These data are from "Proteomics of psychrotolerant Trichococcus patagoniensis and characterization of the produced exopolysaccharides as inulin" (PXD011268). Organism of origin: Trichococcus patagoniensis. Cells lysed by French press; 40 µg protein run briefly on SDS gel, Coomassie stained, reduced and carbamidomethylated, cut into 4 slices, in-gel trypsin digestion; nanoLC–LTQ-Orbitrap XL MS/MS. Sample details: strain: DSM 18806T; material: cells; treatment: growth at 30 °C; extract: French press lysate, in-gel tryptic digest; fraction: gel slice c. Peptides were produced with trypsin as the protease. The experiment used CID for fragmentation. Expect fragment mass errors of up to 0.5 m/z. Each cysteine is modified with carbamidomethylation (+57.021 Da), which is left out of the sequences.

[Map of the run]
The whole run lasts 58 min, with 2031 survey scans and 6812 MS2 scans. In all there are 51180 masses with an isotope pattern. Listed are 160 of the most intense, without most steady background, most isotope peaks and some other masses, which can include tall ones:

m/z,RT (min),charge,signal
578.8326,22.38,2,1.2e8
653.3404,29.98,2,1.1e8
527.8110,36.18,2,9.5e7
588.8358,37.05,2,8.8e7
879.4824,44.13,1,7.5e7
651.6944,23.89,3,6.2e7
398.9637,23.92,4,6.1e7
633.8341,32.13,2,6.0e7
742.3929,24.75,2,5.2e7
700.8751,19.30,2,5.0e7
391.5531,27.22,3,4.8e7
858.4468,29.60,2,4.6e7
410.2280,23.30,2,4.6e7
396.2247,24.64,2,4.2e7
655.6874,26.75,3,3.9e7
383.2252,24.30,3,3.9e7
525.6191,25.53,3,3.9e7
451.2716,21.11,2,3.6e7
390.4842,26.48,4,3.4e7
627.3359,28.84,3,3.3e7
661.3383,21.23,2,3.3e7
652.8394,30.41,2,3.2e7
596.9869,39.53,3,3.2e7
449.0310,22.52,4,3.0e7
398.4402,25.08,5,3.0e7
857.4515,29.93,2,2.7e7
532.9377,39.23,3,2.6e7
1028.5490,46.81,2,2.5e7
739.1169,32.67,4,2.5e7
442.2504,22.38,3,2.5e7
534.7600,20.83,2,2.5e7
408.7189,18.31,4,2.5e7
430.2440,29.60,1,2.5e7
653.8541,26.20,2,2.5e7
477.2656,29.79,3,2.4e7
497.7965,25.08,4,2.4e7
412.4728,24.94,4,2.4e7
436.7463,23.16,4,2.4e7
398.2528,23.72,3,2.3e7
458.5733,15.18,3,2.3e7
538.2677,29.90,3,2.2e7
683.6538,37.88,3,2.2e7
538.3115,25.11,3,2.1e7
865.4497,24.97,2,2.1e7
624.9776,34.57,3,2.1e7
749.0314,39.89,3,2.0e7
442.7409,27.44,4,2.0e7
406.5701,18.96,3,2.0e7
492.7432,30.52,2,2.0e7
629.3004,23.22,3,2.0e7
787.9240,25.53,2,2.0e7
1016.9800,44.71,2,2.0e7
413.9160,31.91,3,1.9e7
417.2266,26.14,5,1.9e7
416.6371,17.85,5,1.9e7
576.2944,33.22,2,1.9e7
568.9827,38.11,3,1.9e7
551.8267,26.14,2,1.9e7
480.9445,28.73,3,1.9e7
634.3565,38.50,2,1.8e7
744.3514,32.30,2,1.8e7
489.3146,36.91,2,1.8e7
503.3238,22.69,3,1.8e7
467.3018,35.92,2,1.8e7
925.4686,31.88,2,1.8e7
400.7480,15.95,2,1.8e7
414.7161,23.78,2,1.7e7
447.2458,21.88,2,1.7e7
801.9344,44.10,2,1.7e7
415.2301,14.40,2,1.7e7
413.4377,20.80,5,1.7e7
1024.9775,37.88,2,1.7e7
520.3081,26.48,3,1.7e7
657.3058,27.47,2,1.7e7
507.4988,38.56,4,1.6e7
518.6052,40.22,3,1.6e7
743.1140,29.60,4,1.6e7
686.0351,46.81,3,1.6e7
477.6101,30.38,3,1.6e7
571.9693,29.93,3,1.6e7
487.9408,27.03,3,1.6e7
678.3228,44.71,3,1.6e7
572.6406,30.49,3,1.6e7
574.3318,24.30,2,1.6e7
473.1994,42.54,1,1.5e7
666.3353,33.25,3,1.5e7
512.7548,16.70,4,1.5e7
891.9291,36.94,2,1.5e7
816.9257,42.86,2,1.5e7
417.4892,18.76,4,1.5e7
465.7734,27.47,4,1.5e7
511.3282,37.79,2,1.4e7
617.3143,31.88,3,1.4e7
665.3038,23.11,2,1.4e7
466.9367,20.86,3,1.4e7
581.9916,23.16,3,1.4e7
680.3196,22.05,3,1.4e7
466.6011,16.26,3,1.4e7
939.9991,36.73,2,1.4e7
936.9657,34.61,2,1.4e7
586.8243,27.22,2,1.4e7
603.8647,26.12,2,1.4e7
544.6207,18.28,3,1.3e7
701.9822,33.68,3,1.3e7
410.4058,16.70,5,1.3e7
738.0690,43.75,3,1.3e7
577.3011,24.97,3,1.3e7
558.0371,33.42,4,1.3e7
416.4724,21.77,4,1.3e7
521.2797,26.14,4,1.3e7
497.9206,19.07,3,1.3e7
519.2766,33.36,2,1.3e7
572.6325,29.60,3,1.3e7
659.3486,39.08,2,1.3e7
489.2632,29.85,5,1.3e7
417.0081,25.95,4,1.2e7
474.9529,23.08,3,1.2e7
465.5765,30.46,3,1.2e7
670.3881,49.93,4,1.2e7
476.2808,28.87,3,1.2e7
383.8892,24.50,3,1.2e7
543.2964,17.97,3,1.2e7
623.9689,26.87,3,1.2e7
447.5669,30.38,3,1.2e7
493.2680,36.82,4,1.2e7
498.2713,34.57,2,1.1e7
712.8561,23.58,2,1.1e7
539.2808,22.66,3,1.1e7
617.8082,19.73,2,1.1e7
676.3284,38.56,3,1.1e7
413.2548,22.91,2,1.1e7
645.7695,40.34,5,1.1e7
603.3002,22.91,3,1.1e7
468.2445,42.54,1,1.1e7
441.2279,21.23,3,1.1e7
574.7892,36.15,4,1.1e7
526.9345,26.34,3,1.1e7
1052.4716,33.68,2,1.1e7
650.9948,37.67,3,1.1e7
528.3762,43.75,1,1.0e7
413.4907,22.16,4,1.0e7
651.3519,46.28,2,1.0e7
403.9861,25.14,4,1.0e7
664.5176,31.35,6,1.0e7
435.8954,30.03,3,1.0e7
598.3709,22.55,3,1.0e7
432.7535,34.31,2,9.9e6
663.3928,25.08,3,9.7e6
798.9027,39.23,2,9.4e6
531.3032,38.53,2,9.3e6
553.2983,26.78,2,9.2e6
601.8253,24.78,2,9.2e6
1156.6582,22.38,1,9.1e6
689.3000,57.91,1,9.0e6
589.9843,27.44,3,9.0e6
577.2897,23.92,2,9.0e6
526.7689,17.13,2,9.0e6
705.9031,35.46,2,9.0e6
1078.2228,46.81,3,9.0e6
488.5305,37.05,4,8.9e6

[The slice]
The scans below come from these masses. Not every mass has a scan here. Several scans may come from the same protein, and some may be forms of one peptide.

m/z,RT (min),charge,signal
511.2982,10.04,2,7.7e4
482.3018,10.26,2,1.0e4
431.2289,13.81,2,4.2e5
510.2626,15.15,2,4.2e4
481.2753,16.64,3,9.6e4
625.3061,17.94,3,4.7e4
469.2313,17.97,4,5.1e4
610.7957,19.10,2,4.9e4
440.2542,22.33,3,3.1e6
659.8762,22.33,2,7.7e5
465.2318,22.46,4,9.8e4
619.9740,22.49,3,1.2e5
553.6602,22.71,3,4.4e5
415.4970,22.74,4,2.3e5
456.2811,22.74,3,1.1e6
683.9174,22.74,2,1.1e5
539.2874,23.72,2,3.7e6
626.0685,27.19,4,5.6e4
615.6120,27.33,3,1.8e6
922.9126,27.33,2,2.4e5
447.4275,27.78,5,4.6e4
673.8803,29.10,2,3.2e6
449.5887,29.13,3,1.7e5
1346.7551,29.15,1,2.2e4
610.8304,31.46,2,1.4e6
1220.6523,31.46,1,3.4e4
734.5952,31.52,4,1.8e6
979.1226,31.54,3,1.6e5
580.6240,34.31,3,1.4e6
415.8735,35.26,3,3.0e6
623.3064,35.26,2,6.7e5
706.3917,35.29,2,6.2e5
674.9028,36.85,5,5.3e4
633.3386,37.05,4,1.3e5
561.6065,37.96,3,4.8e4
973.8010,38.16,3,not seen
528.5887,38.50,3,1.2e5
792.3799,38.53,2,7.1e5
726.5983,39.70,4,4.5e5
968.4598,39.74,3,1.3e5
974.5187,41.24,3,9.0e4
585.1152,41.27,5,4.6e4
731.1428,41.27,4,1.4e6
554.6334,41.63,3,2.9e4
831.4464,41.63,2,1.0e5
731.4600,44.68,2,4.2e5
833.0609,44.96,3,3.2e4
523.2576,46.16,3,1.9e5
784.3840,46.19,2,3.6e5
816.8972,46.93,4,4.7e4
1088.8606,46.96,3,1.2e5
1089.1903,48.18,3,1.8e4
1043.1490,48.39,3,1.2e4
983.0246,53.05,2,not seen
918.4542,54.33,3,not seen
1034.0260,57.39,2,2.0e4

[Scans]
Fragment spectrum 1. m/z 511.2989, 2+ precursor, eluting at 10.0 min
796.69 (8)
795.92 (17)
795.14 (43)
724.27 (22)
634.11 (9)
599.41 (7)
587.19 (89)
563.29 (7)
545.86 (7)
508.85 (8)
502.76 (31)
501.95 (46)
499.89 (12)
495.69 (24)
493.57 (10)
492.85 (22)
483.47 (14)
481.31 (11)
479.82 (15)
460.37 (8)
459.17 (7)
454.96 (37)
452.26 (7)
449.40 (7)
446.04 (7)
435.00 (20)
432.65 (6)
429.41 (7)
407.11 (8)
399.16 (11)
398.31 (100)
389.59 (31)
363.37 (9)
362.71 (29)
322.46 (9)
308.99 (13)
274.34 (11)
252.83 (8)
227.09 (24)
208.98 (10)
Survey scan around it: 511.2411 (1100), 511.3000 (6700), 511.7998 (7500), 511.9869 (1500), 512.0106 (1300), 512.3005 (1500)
Peptide matches: {"ILAHQANVR": "99%"}
Peak annotations:
459.17	y4+
587.19	y5+
724.27	y6+
362.71	y6++
795.14	y7+
398.31	y7++
454.96	y8++
227.09	b2+
435.00	b4+
563.29	b5+
634.11	b6+
208.98	b2-H2O+
501.95	parent-H2O++

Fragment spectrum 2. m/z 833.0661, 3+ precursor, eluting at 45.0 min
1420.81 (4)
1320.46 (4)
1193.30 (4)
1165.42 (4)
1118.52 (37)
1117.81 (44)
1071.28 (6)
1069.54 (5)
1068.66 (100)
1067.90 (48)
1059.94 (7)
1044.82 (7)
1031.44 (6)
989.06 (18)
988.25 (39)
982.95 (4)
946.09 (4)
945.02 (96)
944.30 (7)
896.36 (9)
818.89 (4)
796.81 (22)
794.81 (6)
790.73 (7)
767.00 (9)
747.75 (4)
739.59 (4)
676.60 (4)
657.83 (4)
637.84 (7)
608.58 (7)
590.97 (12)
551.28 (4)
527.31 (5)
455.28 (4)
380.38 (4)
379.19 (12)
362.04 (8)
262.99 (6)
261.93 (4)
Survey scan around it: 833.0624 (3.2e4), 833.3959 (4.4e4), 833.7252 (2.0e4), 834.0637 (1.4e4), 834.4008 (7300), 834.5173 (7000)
Peptide matches: {"DM(ox)VCSPGGTTIEAVAELEKNGFR": "90%"}
Peak annotations:
379.19	y3+
896.36	y17++
945.02	y18++
988.25	y19++
1068.66	y20++
1117.81	y21++
794.81	y22+++
262.99	b2+
362.04	b3+
590.97	b5-H2O+
380.38	y3+ isotope

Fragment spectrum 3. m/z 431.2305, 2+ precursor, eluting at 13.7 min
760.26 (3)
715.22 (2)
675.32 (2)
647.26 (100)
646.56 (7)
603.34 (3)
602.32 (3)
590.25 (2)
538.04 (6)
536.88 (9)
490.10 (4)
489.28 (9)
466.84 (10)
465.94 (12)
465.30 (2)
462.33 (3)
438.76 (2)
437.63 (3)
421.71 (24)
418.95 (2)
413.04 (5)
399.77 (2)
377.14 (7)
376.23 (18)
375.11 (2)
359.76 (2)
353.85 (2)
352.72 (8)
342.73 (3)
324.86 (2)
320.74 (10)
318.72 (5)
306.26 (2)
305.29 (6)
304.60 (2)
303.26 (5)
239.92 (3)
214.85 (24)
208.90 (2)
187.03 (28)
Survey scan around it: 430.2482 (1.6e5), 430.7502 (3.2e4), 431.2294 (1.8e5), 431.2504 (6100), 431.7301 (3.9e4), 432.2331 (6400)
Peptide matches: {"TLGQSPMK": "99%"}
Peak annotations:
375.11	y3+
462.33	y4+
647.26	y6+
760.26	y7+
214.85	b2+
715.22	b7+
187.03	a2+

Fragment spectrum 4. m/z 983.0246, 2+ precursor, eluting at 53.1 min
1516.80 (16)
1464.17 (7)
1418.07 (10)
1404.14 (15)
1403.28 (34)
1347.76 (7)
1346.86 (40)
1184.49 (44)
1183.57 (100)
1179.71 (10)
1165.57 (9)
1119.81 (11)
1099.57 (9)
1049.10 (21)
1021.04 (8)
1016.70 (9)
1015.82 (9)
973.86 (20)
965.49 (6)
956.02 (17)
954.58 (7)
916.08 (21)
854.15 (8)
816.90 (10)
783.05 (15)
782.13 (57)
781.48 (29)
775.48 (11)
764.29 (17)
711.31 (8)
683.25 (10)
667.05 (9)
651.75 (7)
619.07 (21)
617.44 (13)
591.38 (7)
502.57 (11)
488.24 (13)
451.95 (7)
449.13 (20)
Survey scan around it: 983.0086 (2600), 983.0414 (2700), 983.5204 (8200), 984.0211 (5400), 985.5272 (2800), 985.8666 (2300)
Peptide matches: {"AYVDLGYPAVADLDLLTR": "99%"}
Peak annotations:
617.44	y5+
1183.57	y11+
1346.86	y12+
1403.28	y13+
1516.80	y14+
816.90	y15++
449.13	b4+
619.07	b6+
782.13	b7+
1165.57	y11-H2O+
764.29	b7-H2O+
591.38	a6+
973.86	parent-H2O++
783.05	b7+ isotope
1184.49	y11+ isotope
1347.76	y12+ isotope
1404.14	y13+ isotope

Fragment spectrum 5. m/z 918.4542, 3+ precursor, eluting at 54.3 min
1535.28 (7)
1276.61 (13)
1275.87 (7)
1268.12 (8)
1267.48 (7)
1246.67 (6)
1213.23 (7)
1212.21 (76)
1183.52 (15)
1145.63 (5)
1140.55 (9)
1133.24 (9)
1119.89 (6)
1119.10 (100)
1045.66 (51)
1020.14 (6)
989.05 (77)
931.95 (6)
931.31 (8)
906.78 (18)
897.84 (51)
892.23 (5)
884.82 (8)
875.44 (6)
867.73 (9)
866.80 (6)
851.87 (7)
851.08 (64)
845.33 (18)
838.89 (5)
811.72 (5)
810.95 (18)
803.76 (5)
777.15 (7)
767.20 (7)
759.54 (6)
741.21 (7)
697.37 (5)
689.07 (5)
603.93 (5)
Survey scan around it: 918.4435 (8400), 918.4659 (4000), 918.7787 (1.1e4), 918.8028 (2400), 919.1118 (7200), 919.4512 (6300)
Peptide matches: {"TTQGEFIDQISDVIEM(ox)IKTNPDSR": "99%"}
Peak annotations:
603.93	y10++
810.95	y14++
867.73	y15++
989.05	y17++
1045.66	y18++
1119.10	y19++
1183.52	y20++
1212.21	y21++
1276.61	y22++
851.08	y22+++
884.82	y23+++
892.23	b8+
838.89	b15++
1140.55	b20++
1246.67	b22++
845.33	y22-H2O+++
875.44	b8-NH3+

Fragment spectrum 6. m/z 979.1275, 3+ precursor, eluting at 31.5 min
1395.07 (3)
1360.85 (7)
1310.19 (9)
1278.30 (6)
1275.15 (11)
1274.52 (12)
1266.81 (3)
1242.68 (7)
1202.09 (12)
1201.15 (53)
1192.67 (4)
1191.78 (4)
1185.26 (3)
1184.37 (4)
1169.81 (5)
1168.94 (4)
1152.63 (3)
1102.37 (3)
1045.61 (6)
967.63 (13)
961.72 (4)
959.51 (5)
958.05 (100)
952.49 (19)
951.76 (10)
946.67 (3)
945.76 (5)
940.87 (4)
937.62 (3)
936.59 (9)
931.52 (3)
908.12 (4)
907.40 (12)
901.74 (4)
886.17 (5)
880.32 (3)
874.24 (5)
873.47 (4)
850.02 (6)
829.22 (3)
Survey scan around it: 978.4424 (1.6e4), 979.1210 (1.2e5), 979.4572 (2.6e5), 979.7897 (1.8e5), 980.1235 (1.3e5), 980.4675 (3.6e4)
Peptide matches: {"NTTAM(ox)PTITKDLFETASESSM(ox)QDKEK": "90%"}
Peak annotations:
1184.37	y10+
873.47	y15++
1045.61	y18++
1152.63	y20++
1201.15	y21++
1274.52	y22++
1310.19	y23++
1360.85	y24++
907.40	y24+++
1185.26	y10+ isotope

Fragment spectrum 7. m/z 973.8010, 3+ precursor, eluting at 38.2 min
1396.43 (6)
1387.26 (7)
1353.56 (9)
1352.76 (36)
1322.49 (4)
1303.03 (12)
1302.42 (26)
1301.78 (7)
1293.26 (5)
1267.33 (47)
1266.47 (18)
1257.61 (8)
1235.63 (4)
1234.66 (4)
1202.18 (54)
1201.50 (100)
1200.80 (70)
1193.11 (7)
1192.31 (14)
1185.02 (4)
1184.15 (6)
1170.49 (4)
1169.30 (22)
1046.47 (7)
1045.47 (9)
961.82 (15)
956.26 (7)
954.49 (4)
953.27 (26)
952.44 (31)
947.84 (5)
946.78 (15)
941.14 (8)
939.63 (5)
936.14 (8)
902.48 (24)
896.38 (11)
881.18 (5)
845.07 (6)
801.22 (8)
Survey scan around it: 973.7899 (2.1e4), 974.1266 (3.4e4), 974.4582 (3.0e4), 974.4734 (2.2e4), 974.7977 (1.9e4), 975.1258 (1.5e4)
Compared with scan 6, this peptide measures about 15.98 Da lighter. Shared peaks include scan 6's y18++. Moved by the same mass, divided by the ion's charge: scan 6's y22++ to 1266.47, y23++ to 1302.42, y24++ to 1352.76, y24+++ to 902.48.
Peptide matches: {"NTTAMPTITKDLFETASESSM(ox)QDKEK": "50%", "NTTAM(ox)PTITKDLFETASESSMQDKEK": "40%"}
The doubt is over which residue is modified.
Peak annotations (top candidate):
1045.47	y18++
801.22	y21+++
1266.47	y22++
1302.42	y23++
1352.76	y24++
902.48	y24+++
936.14	y25+++
1387.26	b25++
1257.61	y22-H2O++
1192.31	b22-H2O++ or y21-H2O++
1200.80	b22++ or y21++

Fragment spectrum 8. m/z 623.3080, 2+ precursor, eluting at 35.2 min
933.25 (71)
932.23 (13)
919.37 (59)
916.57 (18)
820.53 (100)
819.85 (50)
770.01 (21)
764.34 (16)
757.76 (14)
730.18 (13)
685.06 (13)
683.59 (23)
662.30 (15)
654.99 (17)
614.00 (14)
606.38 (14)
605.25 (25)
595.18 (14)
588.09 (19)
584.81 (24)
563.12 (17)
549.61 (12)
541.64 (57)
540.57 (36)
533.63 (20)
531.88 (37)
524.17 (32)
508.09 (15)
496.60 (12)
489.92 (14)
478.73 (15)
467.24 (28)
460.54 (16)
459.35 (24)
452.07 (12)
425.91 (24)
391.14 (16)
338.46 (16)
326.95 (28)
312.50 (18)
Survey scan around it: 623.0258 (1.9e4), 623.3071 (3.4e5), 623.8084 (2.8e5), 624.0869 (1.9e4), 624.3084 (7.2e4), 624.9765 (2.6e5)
Peptide matches: {"YYVHRVDFF": "99%"}
Peak annotations:
820.53	y6+
919.37	y7+
541.64	y8++
326.95	b2+
425.91	b3+
563.12	b4+
933.25	b7+
540.57	b8++

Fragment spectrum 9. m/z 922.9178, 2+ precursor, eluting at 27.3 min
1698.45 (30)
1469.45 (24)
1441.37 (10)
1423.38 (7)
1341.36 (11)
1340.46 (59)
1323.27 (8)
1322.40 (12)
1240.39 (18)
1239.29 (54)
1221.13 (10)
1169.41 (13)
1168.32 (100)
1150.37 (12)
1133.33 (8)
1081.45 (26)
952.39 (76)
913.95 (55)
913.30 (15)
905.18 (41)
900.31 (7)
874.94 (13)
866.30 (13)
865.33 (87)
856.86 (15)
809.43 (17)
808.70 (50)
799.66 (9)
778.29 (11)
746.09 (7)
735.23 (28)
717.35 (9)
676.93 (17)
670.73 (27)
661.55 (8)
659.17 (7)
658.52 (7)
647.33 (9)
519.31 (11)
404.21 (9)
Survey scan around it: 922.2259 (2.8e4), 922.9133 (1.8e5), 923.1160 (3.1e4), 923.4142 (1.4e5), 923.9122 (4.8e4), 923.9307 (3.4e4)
Peptide matches: {"DLFETASESSMQDKEK": "99%"}
Peak annotations:
404.21	y3+
519.31	y4+
647.33	y5+
778.29	y6+
865.33	y7+
952.39	y8+
1081.45	y9+
1168.32	y10+
1239.29	y11+
1340.46	y12+
670.73	y12++
1469.45	y13+
735.23	y13++
808.70	y14++
676.93	b6+
1441.37	b13+
1698.45	b15+
1150.37	y10-H2O+
1322.40	y12-H2O+
799.66	y14-H2O++
659.17	b6-H2O+
746.09	b7-H2O+
1423.38	b13-H2O+
913.95	parent-H2O++
866.30	y7+ isotope
1169.41	y10+ isotope
1240.39	y11+ isotope
1323.27	y12-H2O+ isotope
1341.36	y12+ isotope

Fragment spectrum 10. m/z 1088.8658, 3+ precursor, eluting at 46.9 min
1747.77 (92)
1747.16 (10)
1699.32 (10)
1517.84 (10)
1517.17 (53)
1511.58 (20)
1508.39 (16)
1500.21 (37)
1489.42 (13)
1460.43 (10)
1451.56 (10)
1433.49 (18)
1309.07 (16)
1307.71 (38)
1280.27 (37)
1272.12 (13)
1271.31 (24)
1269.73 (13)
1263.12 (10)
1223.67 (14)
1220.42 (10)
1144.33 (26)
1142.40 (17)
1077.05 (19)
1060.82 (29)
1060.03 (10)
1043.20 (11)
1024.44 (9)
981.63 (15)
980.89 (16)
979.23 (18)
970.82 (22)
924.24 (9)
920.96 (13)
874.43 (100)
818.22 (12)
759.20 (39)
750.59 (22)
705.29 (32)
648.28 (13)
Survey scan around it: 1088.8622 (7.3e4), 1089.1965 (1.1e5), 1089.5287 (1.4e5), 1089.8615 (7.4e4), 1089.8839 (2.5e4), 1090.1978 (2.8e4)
Peptide matches: {"QNGVVIDKYEASNVPEDVYYYLGTDSLGR": "99%"}
Peak annotations:
648.28	y6+
705.29	y7+
818.22	y8+
1144.33	y10+
1307.71	y11+
1747.77	y15+
874.43	y15++
924.24	y16++
980.89	y17++
1024.44	y18++
1060.03	y19++
1433.49	y25++
1511.58	y27++
759.20	b14++
1060.82	b19++
1142.40	b20++
1280.27	b22++
1309.07	b23++
1517.17	b27++
750.59	b14-H2O++
920.96	b17-H2O++
1451.56	b26-H2O++
1508.39	b27-H2O++

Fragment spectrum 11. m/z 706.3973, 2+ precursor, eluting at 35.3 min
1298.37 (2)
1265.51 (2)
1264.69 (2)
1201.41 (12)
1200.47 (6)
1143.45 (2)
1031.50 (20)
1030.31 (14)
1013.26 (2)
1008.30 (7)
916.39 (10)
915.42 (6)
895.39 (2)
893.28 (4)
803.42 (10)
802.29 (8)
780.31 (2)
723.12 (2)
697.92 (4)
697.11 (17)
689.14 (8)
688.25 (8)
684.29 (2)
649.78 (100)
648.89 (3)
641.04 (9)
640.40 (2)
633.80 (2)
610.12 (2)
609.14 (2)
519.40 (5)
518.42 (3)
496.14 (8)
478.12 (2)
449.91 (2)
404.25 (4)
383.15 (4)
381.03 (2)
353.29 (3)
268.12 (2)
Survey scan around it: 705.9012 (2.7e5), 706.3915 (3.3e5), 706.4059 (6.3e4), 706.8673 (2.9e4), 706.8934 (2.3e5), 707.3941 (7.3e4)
Peptide matches: {"IPGIDINGLN(deam)GTVK": "98%"}
Peak annotations:
404.25	y4+
519.40	y5+
689.14	y7+
803.42	y8+
916.39	y9+
1031.50	y10+
1201.41	y12+
649.78	y13++
268.12	b3+
381.03	b4+
496.14	b5+
609.14	b6+
723.12	b7+
780.31	b8+
893.28	b9+
1008.30	b10+
1265.51	b13+
1013.26	y10-H2O+
641.04	y13-H2O++
478.12	b5-H2O+
353.29	a4+
697.11	parent-H2O++

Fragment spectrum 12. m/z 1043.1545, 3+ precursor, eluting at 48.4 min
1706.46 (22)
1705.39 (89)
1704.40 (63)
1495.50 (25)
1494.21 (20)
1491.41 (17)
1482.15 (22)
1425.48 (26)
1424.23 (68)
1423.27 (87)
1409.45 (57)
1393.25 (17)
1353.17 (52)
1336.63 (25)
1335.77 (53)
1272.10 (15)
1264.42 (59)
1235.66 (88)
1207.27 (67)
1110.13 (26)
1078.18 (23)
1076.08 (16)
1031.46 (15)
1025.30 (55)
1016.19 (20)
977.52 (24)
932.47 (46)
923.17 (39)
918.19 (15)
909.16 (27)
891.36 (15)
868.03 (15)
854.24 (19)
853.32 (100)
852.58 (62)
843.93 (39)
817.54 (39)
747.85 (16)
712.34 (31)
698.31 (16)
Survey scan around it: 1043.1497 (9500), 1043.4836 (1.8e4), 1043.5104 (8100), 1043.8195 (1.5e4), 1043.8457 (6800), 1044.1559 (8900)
Peptide matches: {"M(ox)YFSIGGHPGFNVPLTEGETFEDYYIK": "99%"}
Peak annotations:
1078.18	y8+
1207.27	y9+
1264.42	y10+
1393.25	y11+
1494.21	y12+
747.85	y12++
1704.40	y14+
853.32	y14++
1110.13	y19++
1235.66	y22++
1335.77	y24++
1409.45	y25++
909.16	b8+
1423.27	b13+
712.34	b13++
817.54	b15++
868.03	b16++
932.47	b17++
1025.30	b19++
1076.08	b20++
1353.17	b24++
1491.41	b26++
923.17	b17-H2O++
1016.19	b19-H2O++
1482.15	b26-H2O++ or y26-NH3++
1424.23	b13+ isotope

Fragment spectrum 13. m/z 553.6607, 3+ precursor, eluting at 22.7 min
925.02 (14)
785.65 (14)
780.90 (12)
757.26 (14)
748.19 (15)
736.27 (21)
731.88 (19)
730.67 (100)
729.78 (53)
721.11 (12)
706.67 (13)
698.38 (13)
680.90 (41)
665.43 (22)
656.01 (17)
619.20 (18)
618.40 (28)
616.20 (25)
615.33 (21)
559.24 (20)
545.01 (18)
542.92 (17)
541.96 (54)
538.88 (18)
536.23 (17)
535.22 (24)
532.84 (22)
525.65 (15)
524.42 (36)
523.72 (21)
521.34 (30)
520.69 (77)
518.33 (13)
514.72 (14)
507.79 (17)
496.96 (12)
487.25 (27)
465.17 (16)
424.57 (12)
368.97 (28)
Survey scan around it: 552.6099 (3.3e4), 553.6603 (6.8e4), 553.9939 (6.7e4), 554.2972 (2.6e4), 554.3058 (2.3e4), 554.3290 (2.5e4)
Peptide matches: {"VTVKDKGAEITSVIAK": "99%"}
Peak annotations:
618.40	y6+
559.24	y11++
729.78	y14++
487.25	y14+++
520.69	y15+++
521.34	b10++
615.33	b12++
757.26	b15++
656.01	b13-H2O++

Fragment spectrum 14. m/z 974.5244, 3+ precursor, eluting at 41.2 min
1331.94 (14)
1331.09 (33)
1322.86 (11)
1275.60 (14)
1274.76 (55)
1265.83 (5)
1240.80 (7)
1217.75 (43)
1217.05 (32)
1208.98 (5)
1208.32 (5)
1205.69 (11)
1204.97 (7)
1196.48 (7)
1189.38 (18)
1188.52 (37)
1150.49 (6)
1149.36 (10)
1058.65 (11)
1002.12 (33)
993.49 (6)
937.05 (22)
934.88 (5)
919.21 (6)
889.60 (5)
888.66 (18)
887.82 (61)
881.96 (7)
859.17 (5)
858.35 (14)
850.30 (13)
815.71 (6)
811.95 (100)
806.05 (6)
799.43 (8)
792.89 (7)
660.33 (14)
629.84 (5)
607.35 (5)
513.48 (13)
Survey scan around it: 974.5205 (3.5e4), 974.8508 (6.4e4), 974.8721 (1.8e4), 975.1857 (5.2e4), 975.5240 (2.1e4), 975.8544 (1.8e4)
Peptide matches: {"LFLDGPYLATDKTVEVEQNKFPLQR": "90%"}
Peak annotations:
513.48	y4+
660.33	y5+
629.84	y10++
858.35	y14++
1002.12	y17++
792.89	y20+++
1217.05	y21++
811.95	y21+++
1274.76	y22++
1331.09	y23++
887.82	y23+++
937.05	y24+++
1240.80	y10-H2O+
1208.32	y21-H2O++
1265.83	y22-H2O++
850.30	y22+++ or y14-NH3++
1058.65	y18++ or b19-H2O++
1188.52	y20++ or b11-H2O+

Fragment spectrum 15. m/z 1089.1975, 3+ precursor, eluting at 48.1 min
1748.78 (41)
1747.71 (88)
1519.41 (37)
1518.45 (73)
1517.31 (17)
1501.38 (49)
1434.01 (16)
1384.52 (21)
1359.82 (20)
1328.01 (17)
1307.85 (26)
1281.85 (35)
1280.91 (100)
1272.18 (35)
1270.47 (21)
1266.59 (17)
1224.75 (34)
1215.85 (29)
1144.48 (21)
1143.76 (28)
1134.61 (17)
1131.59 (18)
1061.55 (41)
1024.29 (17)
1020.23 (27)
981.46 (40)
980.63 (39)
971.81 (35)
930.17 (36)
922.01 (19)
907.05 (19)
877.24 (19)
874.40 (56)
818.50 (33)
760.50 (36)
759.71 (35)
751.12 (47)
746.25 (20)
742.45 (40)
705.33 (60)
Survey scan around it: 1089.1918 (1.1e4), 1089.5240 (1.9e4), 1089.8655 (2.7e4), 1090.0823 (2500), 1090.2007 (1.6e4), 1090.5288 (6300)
Compared with scan 10, the neutral mass is about 1.00 Da heavier. Recurring here: that scan's y7+, y8+, y10+, y11+, y15+, y15++ and y18++.
Peptide matches: {"QN(deam)GVVIDKYEASNVPEDVYYYLGTDSLGR": "55%", "QNGVVIDKYEASN(deam)VPEDVYYYLGTDSLGR": "25%", "Q(deam)NGVVIDKYEASNVPEDVYYYLGTDSLGR": "10%"}
The doubt is over which residue is modified.
Peak annotations (top candidate):
705.33	y7+
818.50	y8+
981.46	y9+
1144.48	y10+
1307.85	y11+
1747.71	y15+
874.40	y15++
1024.29	y18++
1270.47	y22++
1328.01	y23++
1384.52	y24++
1434.01	y25++
759.71	b14++
930.17	b17++
1061.55	b19++
1224.75	b21++
1280.91	b22++
1272.18	b22-H2O++
1748.78	y15+ isotope

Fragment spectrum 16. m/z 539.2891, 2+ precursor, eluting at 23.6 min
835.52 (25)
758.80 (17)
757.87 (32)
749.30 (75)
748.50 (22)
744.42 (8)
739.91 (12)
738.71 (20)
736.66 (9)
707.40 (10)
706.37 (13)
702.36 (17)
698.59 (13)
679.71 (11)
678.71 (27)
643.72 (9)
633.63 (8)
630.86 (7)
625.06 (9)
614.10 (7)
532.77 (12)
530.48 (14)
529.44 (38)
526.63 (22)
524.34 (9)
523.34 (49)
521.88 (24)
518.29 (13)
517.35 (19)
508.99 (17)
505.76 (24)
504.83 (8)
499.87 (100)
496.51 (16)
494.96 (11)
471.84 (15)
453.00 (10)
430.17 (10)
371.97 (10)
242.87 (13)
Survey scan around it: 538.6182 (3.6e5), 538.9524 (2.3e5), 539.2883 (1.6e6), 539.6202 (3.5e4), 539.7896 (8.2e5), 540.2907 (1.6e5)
Peptide matches: {"NQEYILAAR": "90%"}
Peak annotations:
430.17	y4+
706.37	y6+
835.52	y7+
371.97	b3+
744.42	b6-NH3+

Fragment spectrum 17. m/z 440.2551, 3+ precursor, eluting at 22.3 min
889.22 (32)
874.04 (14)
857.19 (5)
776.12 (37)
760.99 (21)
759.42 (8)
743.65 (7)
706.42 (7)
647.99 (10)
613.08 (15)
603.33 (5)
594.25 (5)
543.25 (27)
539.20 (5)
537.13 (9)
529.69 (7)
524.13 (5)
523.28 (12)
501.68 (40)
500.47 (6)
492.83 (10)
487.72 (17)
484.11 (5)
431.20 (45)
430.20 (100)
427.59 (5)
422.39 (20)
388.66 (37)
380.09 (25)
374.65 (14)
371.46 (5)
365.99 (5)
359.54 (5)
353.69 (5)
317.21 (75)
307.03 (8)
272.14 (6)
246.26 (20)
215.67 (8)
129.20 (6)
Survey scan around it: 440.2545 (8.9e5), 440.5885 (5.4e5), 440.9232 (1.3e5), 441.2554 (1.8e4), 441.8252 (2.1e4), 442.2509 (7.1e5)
Compared with scan 16, this peptide measures about 241.18 Da heavier. Shared peaks include scan 16's y4+ and y6+. Shifted by that mass: that scan's b3+ to 613.08 (b5+ here).
Peptide matches: {"LKNQEYILAAR": "99%"}
Peak annotations:
246.26	y2+
317.21	y3+
430.20	y4+
215.67	y4++
543.25	y5+
272.14	y5++
706.42	y6+
353.69	y6++
539.20	y9++
603.33	y10++
484.11	b4+
613.08	b5+
307.03	b5++
776.12	b6+
388.66	b6++
889.22	b7+
501.68	b8++
537.13	b9++
594.25	y10-H2O++
492.83	b8-H2O++
380.09	b6-NH3++ or b6-H2O++

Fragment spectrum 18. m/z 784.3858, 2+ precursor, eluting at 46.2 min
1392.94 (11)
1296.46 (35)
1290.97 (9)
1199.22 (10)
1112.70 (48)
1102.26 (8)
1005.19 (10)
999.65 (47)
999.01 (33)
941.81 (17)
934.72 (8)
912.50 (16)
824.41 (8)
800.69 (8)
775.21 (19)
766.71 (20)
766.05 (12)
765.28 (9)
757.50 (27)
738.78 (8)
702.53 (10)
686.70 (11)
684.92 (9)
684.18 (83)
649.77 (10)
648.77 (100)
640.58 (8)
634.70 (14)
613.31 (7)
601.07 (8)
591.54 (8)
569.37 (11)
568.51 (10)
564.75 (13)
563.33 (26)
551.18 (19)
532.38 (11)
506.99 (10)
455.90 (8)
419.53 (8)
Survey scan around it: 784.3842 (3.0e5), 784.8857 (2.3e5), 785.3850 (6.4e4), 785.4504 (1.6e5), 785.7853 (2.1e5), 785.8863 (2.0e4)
Peptide matches: {"ISAPSLSFMADSWR": "99%"}
Peak annotations:
563.33	y4+
765.28	y6+
912.50	y7+
999.65	y8+
1112.70	y9+
1296.46	y11+
648.77	y11++
684.18	y12++
569.37	b6+
934.72	b9+
591.54	y10-H2O++
551.18	b6-H2O+

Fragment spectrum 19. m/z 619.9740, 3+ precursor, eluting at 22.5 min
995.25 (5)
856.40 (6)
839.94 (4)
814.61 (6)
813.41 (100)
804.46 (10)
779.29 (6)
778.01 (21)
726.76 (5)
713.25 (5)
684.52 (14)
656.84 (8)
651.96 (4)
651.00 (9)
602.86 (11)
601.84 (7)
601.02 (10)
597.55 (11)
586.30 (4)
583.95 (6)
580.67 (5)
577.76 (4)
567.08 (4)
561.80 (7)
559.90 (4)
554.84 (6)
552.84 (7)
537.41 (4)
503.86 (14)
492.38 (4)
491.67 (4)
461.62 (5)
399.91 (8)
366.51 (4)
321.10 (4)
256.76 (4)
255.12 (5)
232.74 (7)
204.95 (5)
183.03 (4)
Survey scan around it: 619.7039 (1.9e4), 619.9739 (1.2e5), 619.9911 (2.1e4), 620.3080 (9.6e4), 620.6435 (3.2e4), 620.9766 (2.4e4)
Peptide matches: {"TMAELSDVEKNQISHR": "90%"}
Peak annotations:
256.76	y4++
656.84	y11++
778.01	y13++
813.41	y14++
552.84	b10++
804.46	y14-H2O++
601.02	b11-H2O++

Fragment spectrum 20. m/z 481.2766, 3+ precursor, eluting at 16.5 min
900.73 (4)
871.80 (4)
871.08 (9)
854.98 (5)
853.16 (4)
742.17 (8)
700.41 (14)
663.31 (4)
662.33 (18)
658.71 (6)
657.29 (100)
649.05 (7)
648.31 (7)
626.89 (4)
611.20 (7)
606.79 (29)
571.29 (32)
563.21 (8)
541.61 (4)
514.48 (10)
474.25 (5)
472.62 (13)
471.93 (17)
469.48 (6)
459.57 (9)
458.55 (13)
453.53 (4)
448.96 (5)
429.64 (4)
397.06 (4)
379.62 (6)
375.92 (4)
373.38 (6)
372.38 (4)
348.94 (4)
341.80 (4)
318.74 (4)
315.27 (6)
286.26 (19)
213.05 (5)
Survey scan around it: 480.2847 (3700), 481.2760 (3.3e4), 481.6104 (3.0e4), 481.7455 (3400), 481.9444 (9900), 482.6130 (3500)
Peptide matches: {"KTAIQSLEPGNKR": "99%"}
Peak annotations:
474.25	y4+
286.26	y5++
700.41	y6+
514.48	y9++
606.79	y11++
657.29	y12++
315.27	b6++
213.05	b2-NH3+
397.06	b4-NH3+
611.20	b6-H2O+
571.29	y5+ or y10++

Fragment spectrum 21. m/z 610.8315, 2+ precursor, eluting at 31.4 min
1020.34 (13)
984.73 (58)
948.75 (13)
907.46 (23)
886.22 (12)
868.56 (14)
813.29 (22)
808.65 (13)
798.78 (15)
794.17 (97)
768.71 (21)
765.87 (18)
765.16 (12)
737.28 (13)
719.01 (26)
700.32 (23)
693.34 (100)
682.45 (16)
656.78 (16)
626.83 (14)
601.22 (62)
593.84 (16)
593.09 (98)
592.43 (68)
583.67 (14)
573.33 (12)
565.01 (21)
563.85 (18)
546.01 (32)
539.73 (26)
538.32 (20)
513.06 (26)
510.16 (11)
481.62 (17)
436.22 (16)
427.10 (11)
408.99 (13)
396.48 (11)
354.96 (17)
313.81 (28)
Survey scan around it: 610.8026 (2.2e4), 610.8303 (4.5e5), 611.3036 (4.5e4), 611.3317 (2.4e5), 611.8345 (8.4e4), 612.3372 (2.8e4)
Peptide matches: {"EAILTDAAFAAK": "99%"}
Peak annotations:
436.22	y4+
693.34	y7+
794.17	y8+
907.46	y9+
427.10	b4+
510.16	b5-H2O+

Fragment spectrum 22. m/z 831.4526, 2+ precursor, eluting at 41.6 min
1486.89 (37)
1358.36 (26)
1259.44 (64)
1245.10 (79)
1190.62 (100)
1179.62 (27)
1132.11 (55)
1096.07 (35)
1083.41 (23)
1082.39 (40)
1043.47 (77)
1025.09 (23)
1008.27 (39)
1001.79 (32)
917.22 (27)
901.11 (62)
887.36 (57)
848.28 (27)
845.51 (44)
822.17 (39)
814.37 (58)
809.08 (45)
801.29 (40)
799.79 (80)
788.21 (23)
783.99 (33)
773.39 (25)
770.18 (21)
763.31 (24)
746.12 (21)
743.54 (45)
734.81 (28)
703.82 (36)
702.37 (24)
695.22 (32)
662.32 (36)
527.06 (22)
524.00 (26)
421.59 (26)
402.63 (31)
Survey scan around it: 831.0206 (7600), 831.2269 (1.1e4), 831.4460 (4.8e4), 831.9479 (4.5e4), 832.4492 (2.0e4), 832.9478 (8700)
Peptide matches: {"STAVLFGDGAGGVLLER": "99%"}
Peak annotations:
743.54	y7+
814.37	y8+
1043.47	y11+
1190.62	y12+
702.37	y14++
788.21	y16++
848.28	b9+
773.39	b8-H2O+
763.31	a8+
822.17	parent-H2O++

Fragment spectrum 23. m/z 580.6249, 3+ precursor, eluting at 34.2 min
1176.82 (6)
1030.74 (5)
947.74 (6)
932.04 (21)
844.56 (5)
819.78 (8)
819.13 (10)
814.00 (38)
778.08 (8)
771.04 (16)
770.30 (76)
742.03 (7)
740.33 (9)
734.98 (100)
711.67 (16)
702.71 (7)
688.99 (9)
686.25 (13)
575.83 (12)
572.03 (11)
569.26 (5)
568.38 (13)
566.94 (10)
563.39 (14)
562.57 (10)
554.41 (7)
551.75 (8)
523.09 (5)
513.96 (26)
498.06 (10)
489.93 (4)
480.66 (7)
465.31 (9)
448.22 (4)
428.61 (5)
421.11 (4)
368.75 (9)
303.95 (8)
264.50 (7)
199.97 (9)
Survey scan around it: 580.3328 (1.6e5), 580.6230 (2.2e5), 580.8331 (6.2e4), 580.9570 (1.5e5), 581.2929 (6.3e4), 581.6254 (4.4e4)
Peptide matches: {"ISAPSLSFM(ox)ADSWRR": "90%"}
Peak annotations:
686.25	y11++
734.98	y12++
770.30	y13++
513.96	y13+++
814.00	y14++

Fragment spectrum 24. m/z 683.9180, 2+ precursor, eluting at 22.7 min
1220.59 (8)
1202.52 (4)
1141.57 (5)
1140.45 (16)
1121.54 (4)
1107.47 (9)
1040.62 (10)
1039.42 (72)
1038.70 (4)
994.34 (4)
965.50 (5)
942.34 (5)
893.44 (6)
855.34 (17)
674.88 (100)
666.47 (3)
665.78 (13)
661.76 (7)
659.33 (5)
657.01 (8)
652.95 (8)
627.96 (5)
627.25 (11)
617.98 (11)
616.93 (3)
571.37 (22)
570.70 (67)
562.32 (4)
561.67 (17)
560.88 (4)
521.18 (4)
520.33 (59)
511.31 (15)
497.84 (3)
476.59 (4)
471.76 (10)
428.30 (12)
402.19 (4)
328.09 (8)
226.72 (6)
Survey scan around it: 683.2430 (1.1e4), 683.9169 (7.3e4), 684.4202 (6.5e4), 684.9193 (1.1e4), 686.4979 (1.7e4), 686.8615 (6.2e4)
Peptide matches: {"ILTPSPVKEAALK": "99%"}
Peak annotations:
402.19	y4+
659.33	y6+
855.34	y8+
428.30	y8++
942.34	y9+
471.76	y9++
1039.42	y10+
520.33	y10++
1140.45	y11+
570.70	y11++
627.25	y12++
328.09	b3+
965.50	b9+
1107.47	b11+
1220.59	b12+
511.31	y10-H2O++
561.67	y11-H2O++
1202.52	b12-H2O+
674.88	parent-H2O++
1141.57	y11+ isotope

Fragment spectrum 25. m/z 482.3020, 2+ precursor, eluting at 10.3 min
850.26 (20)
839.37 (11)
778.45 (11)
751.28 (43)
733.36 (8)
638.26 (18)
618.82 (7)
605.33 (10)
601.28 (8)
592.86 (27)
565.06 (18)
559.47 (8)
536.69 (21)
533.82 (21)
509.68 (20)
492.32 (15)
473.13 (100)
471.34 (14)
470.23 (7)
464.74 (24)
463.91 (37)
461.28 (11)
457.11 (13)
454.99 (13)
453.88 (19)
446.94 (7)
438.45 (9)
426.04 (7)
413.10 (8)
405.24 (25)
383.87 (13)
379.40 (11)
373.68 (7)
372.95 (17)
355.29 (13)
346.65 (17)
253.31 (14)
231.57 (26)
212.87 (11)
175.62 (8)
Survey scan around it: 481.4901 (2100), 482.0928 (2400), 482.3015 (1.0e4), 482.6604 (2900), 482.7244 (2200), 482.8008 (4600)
Peptide matches: {"LVLKHPEK": "95%"}
Peak annotations:
372.95	y3+
638.26	y5+
751.28	y6+
850.26	y7+
212.87	b2+
473.13	parent-H2O++

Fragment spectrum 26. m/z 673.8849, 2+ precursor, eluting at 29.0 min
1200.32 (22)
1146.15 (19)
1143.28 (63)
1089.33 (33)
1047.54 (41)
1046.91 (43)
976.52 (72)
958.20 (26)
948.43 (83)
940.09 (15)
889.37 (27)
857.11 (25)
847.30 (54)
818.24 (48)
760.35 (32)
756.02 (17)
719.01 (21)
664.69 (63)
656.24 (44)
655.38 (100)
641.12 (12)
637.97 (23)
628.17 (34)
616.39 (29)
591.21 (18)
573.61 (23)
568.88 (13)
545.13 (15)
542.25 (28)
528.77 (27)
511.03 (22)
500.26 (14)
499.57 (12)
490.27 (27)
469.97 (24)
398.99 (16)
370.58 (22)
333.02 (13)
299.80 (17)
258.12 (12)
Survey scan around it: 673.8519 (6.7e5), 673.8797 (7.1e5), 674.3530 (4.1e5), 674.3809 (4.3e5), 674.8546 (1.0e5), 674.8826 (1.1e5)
Peptide matches: {"SAVISAVQTTIEK": "99%"}
Peak annotations:
490.27	y4+
591.21	y5+
719.01	y6+
818.24	y7+
889.37	y8+
976.52	y9+
1089.33	y10+
545.13	y10++
258.12	b3+
628.17	b7+
756.02	b8+
857.11	b9+
958.20	b10+
1200.32	b12+
511.03	b6-H2O+
664.69	parent-H2O++

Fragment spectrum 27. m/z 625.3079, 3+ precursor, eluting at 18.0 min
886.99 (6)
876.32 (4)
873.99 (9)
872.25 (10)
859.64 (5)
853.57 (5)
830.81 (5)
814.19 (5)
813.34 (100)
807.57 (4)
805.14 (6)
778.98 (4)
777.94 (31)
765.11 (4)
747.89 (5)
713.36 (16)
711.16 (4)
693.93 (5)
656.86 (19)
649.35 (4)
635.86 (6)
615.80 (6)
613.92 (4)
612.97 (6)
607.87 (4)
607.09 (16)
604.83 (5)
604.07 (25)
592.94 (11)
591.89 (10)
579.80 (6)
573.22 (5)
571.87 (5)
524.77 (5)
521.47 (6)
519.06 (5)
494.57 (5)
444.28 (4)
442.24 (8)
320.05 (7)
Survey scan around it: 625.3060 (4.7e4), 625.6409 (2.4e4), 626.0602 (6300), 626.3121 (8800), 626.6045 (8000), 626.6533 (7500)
Against scan 19, this peptide measures about 16.00 Da heavier. Shared peaks include scan 19's y11++, y13++ and y14++.
Peptide matches: {"TM(ox)AELSDVEKNQISHR": "90%"}
Peak annotations:
442.24	y7++
656.86	y11++
713.36	y12++
777.94	y13++
813.34	y14++
886.99	y15++
591.89	y15+++
320.05	b3+
649.35	b6+

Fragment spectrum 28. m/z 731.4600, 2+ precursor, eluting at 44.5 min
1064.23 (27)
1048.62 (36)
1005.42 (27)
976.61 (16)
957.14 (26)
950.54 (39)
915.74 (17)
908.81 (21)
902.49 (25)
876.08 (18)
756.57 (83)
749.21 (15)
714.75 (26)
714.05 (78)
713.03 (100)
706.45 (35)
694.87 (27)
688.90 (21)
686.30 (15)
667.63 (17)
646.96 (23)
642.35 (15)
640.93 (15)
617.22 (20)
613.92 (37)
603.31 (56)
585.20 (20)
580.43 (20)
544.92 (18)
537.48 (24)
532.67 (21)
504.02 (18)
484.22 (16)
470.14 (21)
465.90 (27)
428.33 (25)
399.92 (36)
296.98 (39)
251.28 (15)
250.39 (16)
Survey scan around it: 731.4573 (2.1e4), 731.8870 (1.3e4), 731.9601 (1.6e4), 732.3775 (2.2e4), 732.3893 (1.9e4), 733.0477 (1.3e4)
Peptide matches: not identified

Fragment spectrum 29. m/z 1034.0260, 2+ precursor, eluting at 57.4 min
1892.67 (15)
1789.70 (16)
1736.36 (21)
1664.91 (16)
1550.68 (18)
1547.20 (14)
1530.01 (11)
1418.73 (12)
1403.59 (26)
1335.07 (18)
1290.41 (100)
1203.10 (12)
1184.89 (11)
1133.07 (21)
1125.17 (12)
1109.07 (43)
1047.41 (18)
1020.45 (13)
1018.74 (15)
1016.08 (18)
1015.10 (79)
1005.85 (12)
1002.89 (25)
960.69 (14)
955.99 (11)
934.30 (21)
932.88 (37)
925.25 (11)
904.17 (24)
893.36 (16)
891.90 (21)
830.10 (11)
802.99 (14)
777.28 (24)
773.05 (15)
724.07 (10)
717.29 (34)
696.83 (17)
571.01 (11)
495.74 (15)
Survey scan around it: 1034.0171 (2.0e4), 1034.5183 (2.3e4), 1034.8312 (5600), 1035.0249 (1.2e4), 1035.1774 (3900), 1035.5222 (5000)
Peptide matches: {"TTQGEFIDQISDVIEMIK": "90%"}
Peak annotations:
934.30	y8+
1047.41	y9+
1290.41	y11+
1403.59	y12+
1550.68	y13+
932.88	y16++
777.28	b7+
1020.45	b9+
1789.70	b16-H2O+

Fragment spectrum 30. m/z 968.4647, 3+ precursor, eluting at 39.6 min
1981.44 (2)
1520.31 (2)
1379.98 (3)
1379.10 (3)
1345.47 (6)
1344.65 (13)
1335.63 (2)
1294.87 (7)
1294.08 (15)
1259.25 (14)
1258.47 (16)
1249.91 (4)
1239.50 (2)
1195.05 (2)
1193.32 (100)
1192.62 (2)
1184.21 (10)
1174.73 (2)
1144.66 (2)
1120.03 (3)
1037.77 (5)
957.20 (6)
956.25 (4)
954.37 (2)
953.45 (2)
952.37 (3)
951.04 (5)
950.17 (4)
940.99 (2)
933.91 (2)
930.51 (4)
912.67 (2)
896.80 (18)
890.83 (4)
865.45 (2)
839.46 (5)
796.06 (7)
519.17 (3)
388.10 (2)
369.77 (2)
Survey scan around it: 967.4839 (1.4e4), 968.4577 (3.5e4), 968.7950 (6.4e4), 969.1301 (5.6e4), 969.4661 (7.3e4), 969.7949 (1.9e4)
Relative to scan 6, this peptide measures about 31.99 Da lighter. Shifted by that mass, divided by the ion's charge: scan 6's y22++ to 1258.47, y23++ to 1294.08, y24++ to 1344.65, y24+++ to 896.80.
Peptide matches: {"NTTAMPTITKDLFETASESSMQDKEK": "90%"}
Peak annotations:
952.37	y8+
1239.50	y11+
1037.77	y18++
1144.66	y20++
796.06	y21+++
1258.47	y22++
839.46	y22+++
1294.08	y23++
1344.65	y24++
896.80	y24+++
930.51	y25+++
388.10	b4+
1379.10	b25++
1335.63	y24-H2O++
1120.03	b21-H2O++
1184.21	b22-H2O++ or y21-H2O++
1193.32	y21++ or b22++
953.45	y8+ isotope

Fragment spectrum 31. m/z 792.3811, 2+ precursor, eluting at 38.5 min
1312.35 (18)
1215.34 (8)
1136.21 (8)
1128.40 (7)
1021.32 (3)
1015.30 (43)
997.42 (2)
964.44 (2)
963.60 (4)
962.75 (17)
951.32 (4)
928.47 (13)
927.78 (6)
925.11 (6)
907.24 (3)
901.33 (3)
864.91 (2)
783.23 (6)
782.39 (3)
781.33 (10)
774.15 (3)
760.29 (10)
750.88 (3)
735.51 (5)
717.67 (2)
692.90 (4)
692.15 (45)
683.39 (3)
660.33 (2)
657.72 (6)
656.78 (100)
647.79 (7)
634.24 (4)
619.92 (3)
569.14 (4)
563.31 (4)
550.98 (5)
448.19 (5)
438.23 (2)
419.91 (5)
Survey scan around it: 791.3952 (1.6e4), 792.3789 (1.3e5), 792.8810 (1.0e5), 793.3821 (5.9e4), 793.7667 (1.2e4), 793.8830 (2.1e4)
Relative to scan 18, the neutral mass is about 15.99 Da heavier. The peaks in common include scan 18's b6+ and y4+. Moved by the same mass: that scan's y6+ to 781.33, y7+ to 928.47, y8+ to 1015.30, y9+ to 1128.40, y11+ to 1312.35.
Peptide matches: {"ISAPSLSFM(ox)ADSWR": "99%"}
Peak annotations:
448.19	y3+
563.31	y4+
634.24	y5+
781.33	y6+
928.47	y7+
1015.30	y8+
1128.40	y9+
1215.34	y10+
1312.35	y11+
656.78	y11++
692.15	y12++
569.14	b6+
1021.32	b10+
1136.21	b11+
997.42	y8-H2O+
438.23	b5-H2O+
782.39	y6+ isotope

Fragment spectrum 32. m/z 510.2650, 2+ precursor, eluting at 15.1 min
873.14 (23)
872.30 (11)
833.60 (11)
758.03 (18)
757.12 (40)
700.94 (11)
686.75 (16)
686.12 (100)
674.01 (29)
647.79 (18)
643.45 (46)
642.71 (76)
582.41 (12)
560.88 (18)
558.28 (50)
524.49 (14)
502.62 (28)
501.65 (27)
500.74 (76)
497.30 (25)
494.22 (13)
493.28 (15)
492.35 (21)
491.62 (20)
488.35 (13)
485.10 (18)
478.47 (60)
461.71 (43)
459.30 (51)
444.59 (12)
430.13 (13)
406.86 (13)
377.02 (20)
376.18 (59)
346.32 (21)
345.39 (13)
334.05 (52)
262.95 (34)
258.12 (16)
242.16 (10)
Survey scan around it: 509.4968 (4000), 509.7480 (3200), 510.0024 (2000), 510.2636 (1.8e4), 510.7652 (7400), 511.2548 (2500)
Peptide matches: {"M(ox)DAGAVLAQK": "99%"}
Peak annotations:
459.30	y4+
558.28	y5+
686.12	y7+
757.12	y8+
872.30	y9+
262.95	b2+
334.05	b3+
461.71	b5+
560.88	b6+
674.01	b7+
873.14	b9+
758.03	y8+ isotope

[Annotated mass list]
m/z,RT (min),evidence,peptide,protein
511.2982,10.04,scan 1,ILAHQANVR,fabH
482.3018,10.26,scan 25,LVLKHPEK,thyA
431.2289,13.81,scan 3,TLGQSPMK,Oligopeptide transport system permease protein (A0A2T5IKX8)
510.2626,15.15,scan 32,M(ox)DAGAVLAQK,fmt
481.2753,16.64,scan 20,KTAIQSLEPGNKR,Galactose mutarotase-like enzyme (A0A2T5IKV4)
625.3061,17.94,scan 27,TM(ox)AELSDVEKNQISHR,dITP/XTP pyrophosphatase (A0A2T5IKL8)
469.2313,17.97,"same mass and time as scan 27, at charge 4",TM(ox)AELSDVEKNQISHR,dITP/XTP pyrophosphatase (A0A2T5IKL8)
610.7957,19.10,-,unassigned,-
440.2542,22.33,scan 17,LKNQEYILAAR,Oligopeptide transport system permease protein (A0A2T5IKX8)
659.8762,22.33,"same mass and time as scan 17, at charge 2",LKNQEYILAAR,Oligopeptide transport system permease protein (A0A2T5IKX8)
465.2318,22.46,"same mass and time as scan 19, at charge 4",TMAELSDVEKNQISHR,dITP/XTP pyrophosphatase (A0A2T5IKL8)
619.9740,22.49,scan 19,TMAELSDVEKNQISHR,dITP/XTP pyrophosphatase (A0A2T5IKL8)
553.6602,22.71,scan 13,VTVKDKGAEITSVIAK,Galactose mutarotase-like enzyme (A0A2T5IKV4)
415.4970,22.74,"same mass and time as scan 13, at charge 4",VTVKDKGAEITSVIAK,Galactose mutarotase-like enzyme (A0A2T5IKV4)
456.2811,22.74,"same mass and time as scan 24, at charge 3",ILTPSPVKEAALK,fmt
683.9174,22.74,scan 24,ILTPSPVKEAALK,fmt
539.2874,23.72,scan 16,NQEYILAAR,Oligopeptide transport system permease protein (A0A2T5IKX8)
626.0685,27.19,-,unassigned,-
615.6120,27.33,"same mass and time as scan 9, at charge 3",DLFETASESSMQDKEK,Oligopeptide transport system permease protein (A0A2T5IKX8)
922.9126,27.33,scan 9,DLFETASESSMQDKEK,Oligopeptide transport system permease protein (A0A2T5IKX8)
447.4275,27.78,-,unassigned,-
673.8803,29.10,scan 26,SAVISAVQTTIEK,proC
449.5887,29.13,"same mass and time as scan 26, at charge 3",SAVISAVQTTIEK,proC
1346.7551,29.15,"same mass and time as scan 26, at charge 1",SAVISAVQTTIEK,proC
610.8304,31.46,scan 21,EAILTDAAFAAK,thyA
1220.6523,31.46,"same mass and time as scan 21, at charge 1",EAILTDAAFAAK,thyA
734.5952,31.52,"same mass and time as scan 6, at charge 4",NTTAM(ox)PTITKDLFETASESSM(ox)QDKEK,Oligopeptide transport system permease protein (A0A2T5IKX8)
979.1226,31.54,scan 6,NTTAM(ox)PTITKDLFETASESSM(ox)QDKEK,Oligopeptide transport system permease protein (A0A2T5IKX8)
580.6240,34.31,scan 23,ISAPSLSFM(ox)ADSWRR,Oligopeptide transport system permease protein (A0A2T5IKX8)
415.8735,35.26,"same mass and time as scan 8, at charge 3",YYVHRVDFF,Galactose mutarotase-like enzyme (A0A2T5IKV4)
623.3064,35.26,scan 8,YYVHRVDFF,Galactose mutarotase-like enzyme (A0A2T5IKV4)
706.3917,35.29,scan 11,IPGIDINGLN(deam)GTVK,Oligopeptide transport system permease protein (A0A2T5IKX8)
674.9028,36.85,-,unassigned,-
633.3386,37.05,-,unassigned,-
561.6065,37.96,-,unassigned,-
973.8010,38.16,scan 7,NTTAMPTITKDLFETASESSM(ox)QDKEK (site uncertain),Oligopeptide transport system permease protein (A0A2T5IKX8)
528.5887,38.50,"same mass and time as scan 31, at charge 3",ISAPSLSFM(ox)ADSWR,Oligopeptide transport system permease protein (A0A2T5IKX8)
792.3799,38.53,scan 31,ISAPSLSFM(ox)ADSWR,Oligopeptide transport system permease protein (A0A2T5IKX8)
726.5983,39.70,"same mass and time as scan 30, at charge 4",NTTAMPTITKDLFETASESSMQDKEK,Oligopeptide transport system permease protein (A0A2T5IKX8)
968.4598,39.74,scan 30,NTTAMPTITKDLFETASESSMQDKEK,Oligopeptide transport system permease protein (A0A2T5IKX8)
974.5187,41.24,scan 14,LFLDGPYLATDKTVEVEQNKFPLQR,Galactose mutarotase-like enzyme (A0A2T5IKV4)
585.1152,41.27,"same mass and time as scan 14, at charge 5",LFLDGPYLATDKTVEVEQNKFPLQR,Galactose mutarotase-like enzyme (A0A2T5IKV4)
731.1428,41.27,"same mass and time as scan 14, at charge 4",LFLDGPYLATDKTVEVEQNKFPLQR,Galactose mutarotase-like enzyme (A0A2T5IKV4)
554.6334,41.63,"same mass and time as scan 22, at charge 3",STAVLFGDGAGGVLLER,fabH
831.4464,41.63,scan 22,STAVLFGDGAGGVLLER,fabH
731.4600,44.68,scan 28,unassigned,-
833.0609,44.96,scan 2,DM(ox)VCSPGGTTIEAVAELEKNGFR,proC
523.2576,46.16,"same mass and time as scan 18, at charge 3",ISAPSLSFMADSWR,Oligopeptide transport system permease protein (A0A2T5IKX8)
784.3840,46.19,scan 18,ISAPSLSFMADSWR,Oligopeptide transport system permease protein (A0A2T5IKX8)
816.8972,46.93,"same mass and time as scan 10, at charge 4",QNGVVIDKYEASNVPEDVYYYLGTDSLGR,Oligopeptide transport system permease protein (A0A2T5IKX8)
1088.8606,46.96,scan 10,QNGVVIDKYEASNVPEDVYYYLGTDSLGR,Oligopeptide transport system permease protein (A0A2T5IKX8)
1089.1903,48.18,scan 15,QN(deam)GVVIDKYEASNVPEDVYYYLGTDSLGR (site uncertain),Oligopeptide transport system permease protein (A0A2T5IKX8)
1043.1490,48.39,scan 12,M(ox)YFSIGGHPGFNVPLTEGETFEDYYIK,Galactose mutarotase-like enzyme (A0A2T5IKV4)
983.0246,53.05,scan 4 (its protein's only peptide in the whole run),AYVDLGYPAVADLDLLTR,Uridine phosphorylase (A0A2T5I9H7) (rests on one peptide)
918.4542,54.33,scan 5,TTQGEFIDQISDVIEM(ox)IKTNPDSR,thyA
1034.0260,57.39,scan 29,TTQGEFIDQISDVIEMIK,thyA

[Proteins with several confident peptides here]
- Scans 1 and 22: 2 peptides of Beta-ketoacyl-[acyl-carrier-protein] synthase III (fabH, A0A2T5IKG6). These scans cover residues 153-169 and 248-256 of its 327 residues.
- Scans 2 and 26: 2 peptides of Pyrroline-5-carboxylate reductase (proC, A0A2T5IQG6). These scans cover residues 227-262 of its 272 residues.
- Scans 3, 6, 7, 9, 10, 11, 15, 16, 17, 18, 23, 30 and 31: 9 peptides of Oligopeptide transport system permease protein (C8U37_10836, A0A2T5IKX8). These scans cover residues 8-48, 94-136 and 235-253 of its 348 residues.
- Scans 5, 21, 25 and 29: 4 peptides of Thymidylate synthase (thyA, A0A2T5IKT4). These scans cover residues 126-137, 154-177 and 281-288 of its 315 residues.
- Scans 8, 12, 13, 14 and 20: 5 peptides of Galactose mutarotase-like enzyme (C8U37_10823, A0A2T5IKV4). These scans cover residues 12-27, 136-162, 172-196 and 269-290 of its 290 residues.
- Scans 24 and 32: 2 peptides of Methionyl-tRNA formyltransferase (fmt, A0A2T5IRG2). These scans cover residues 43-55 and 143-152 of its 317 residues.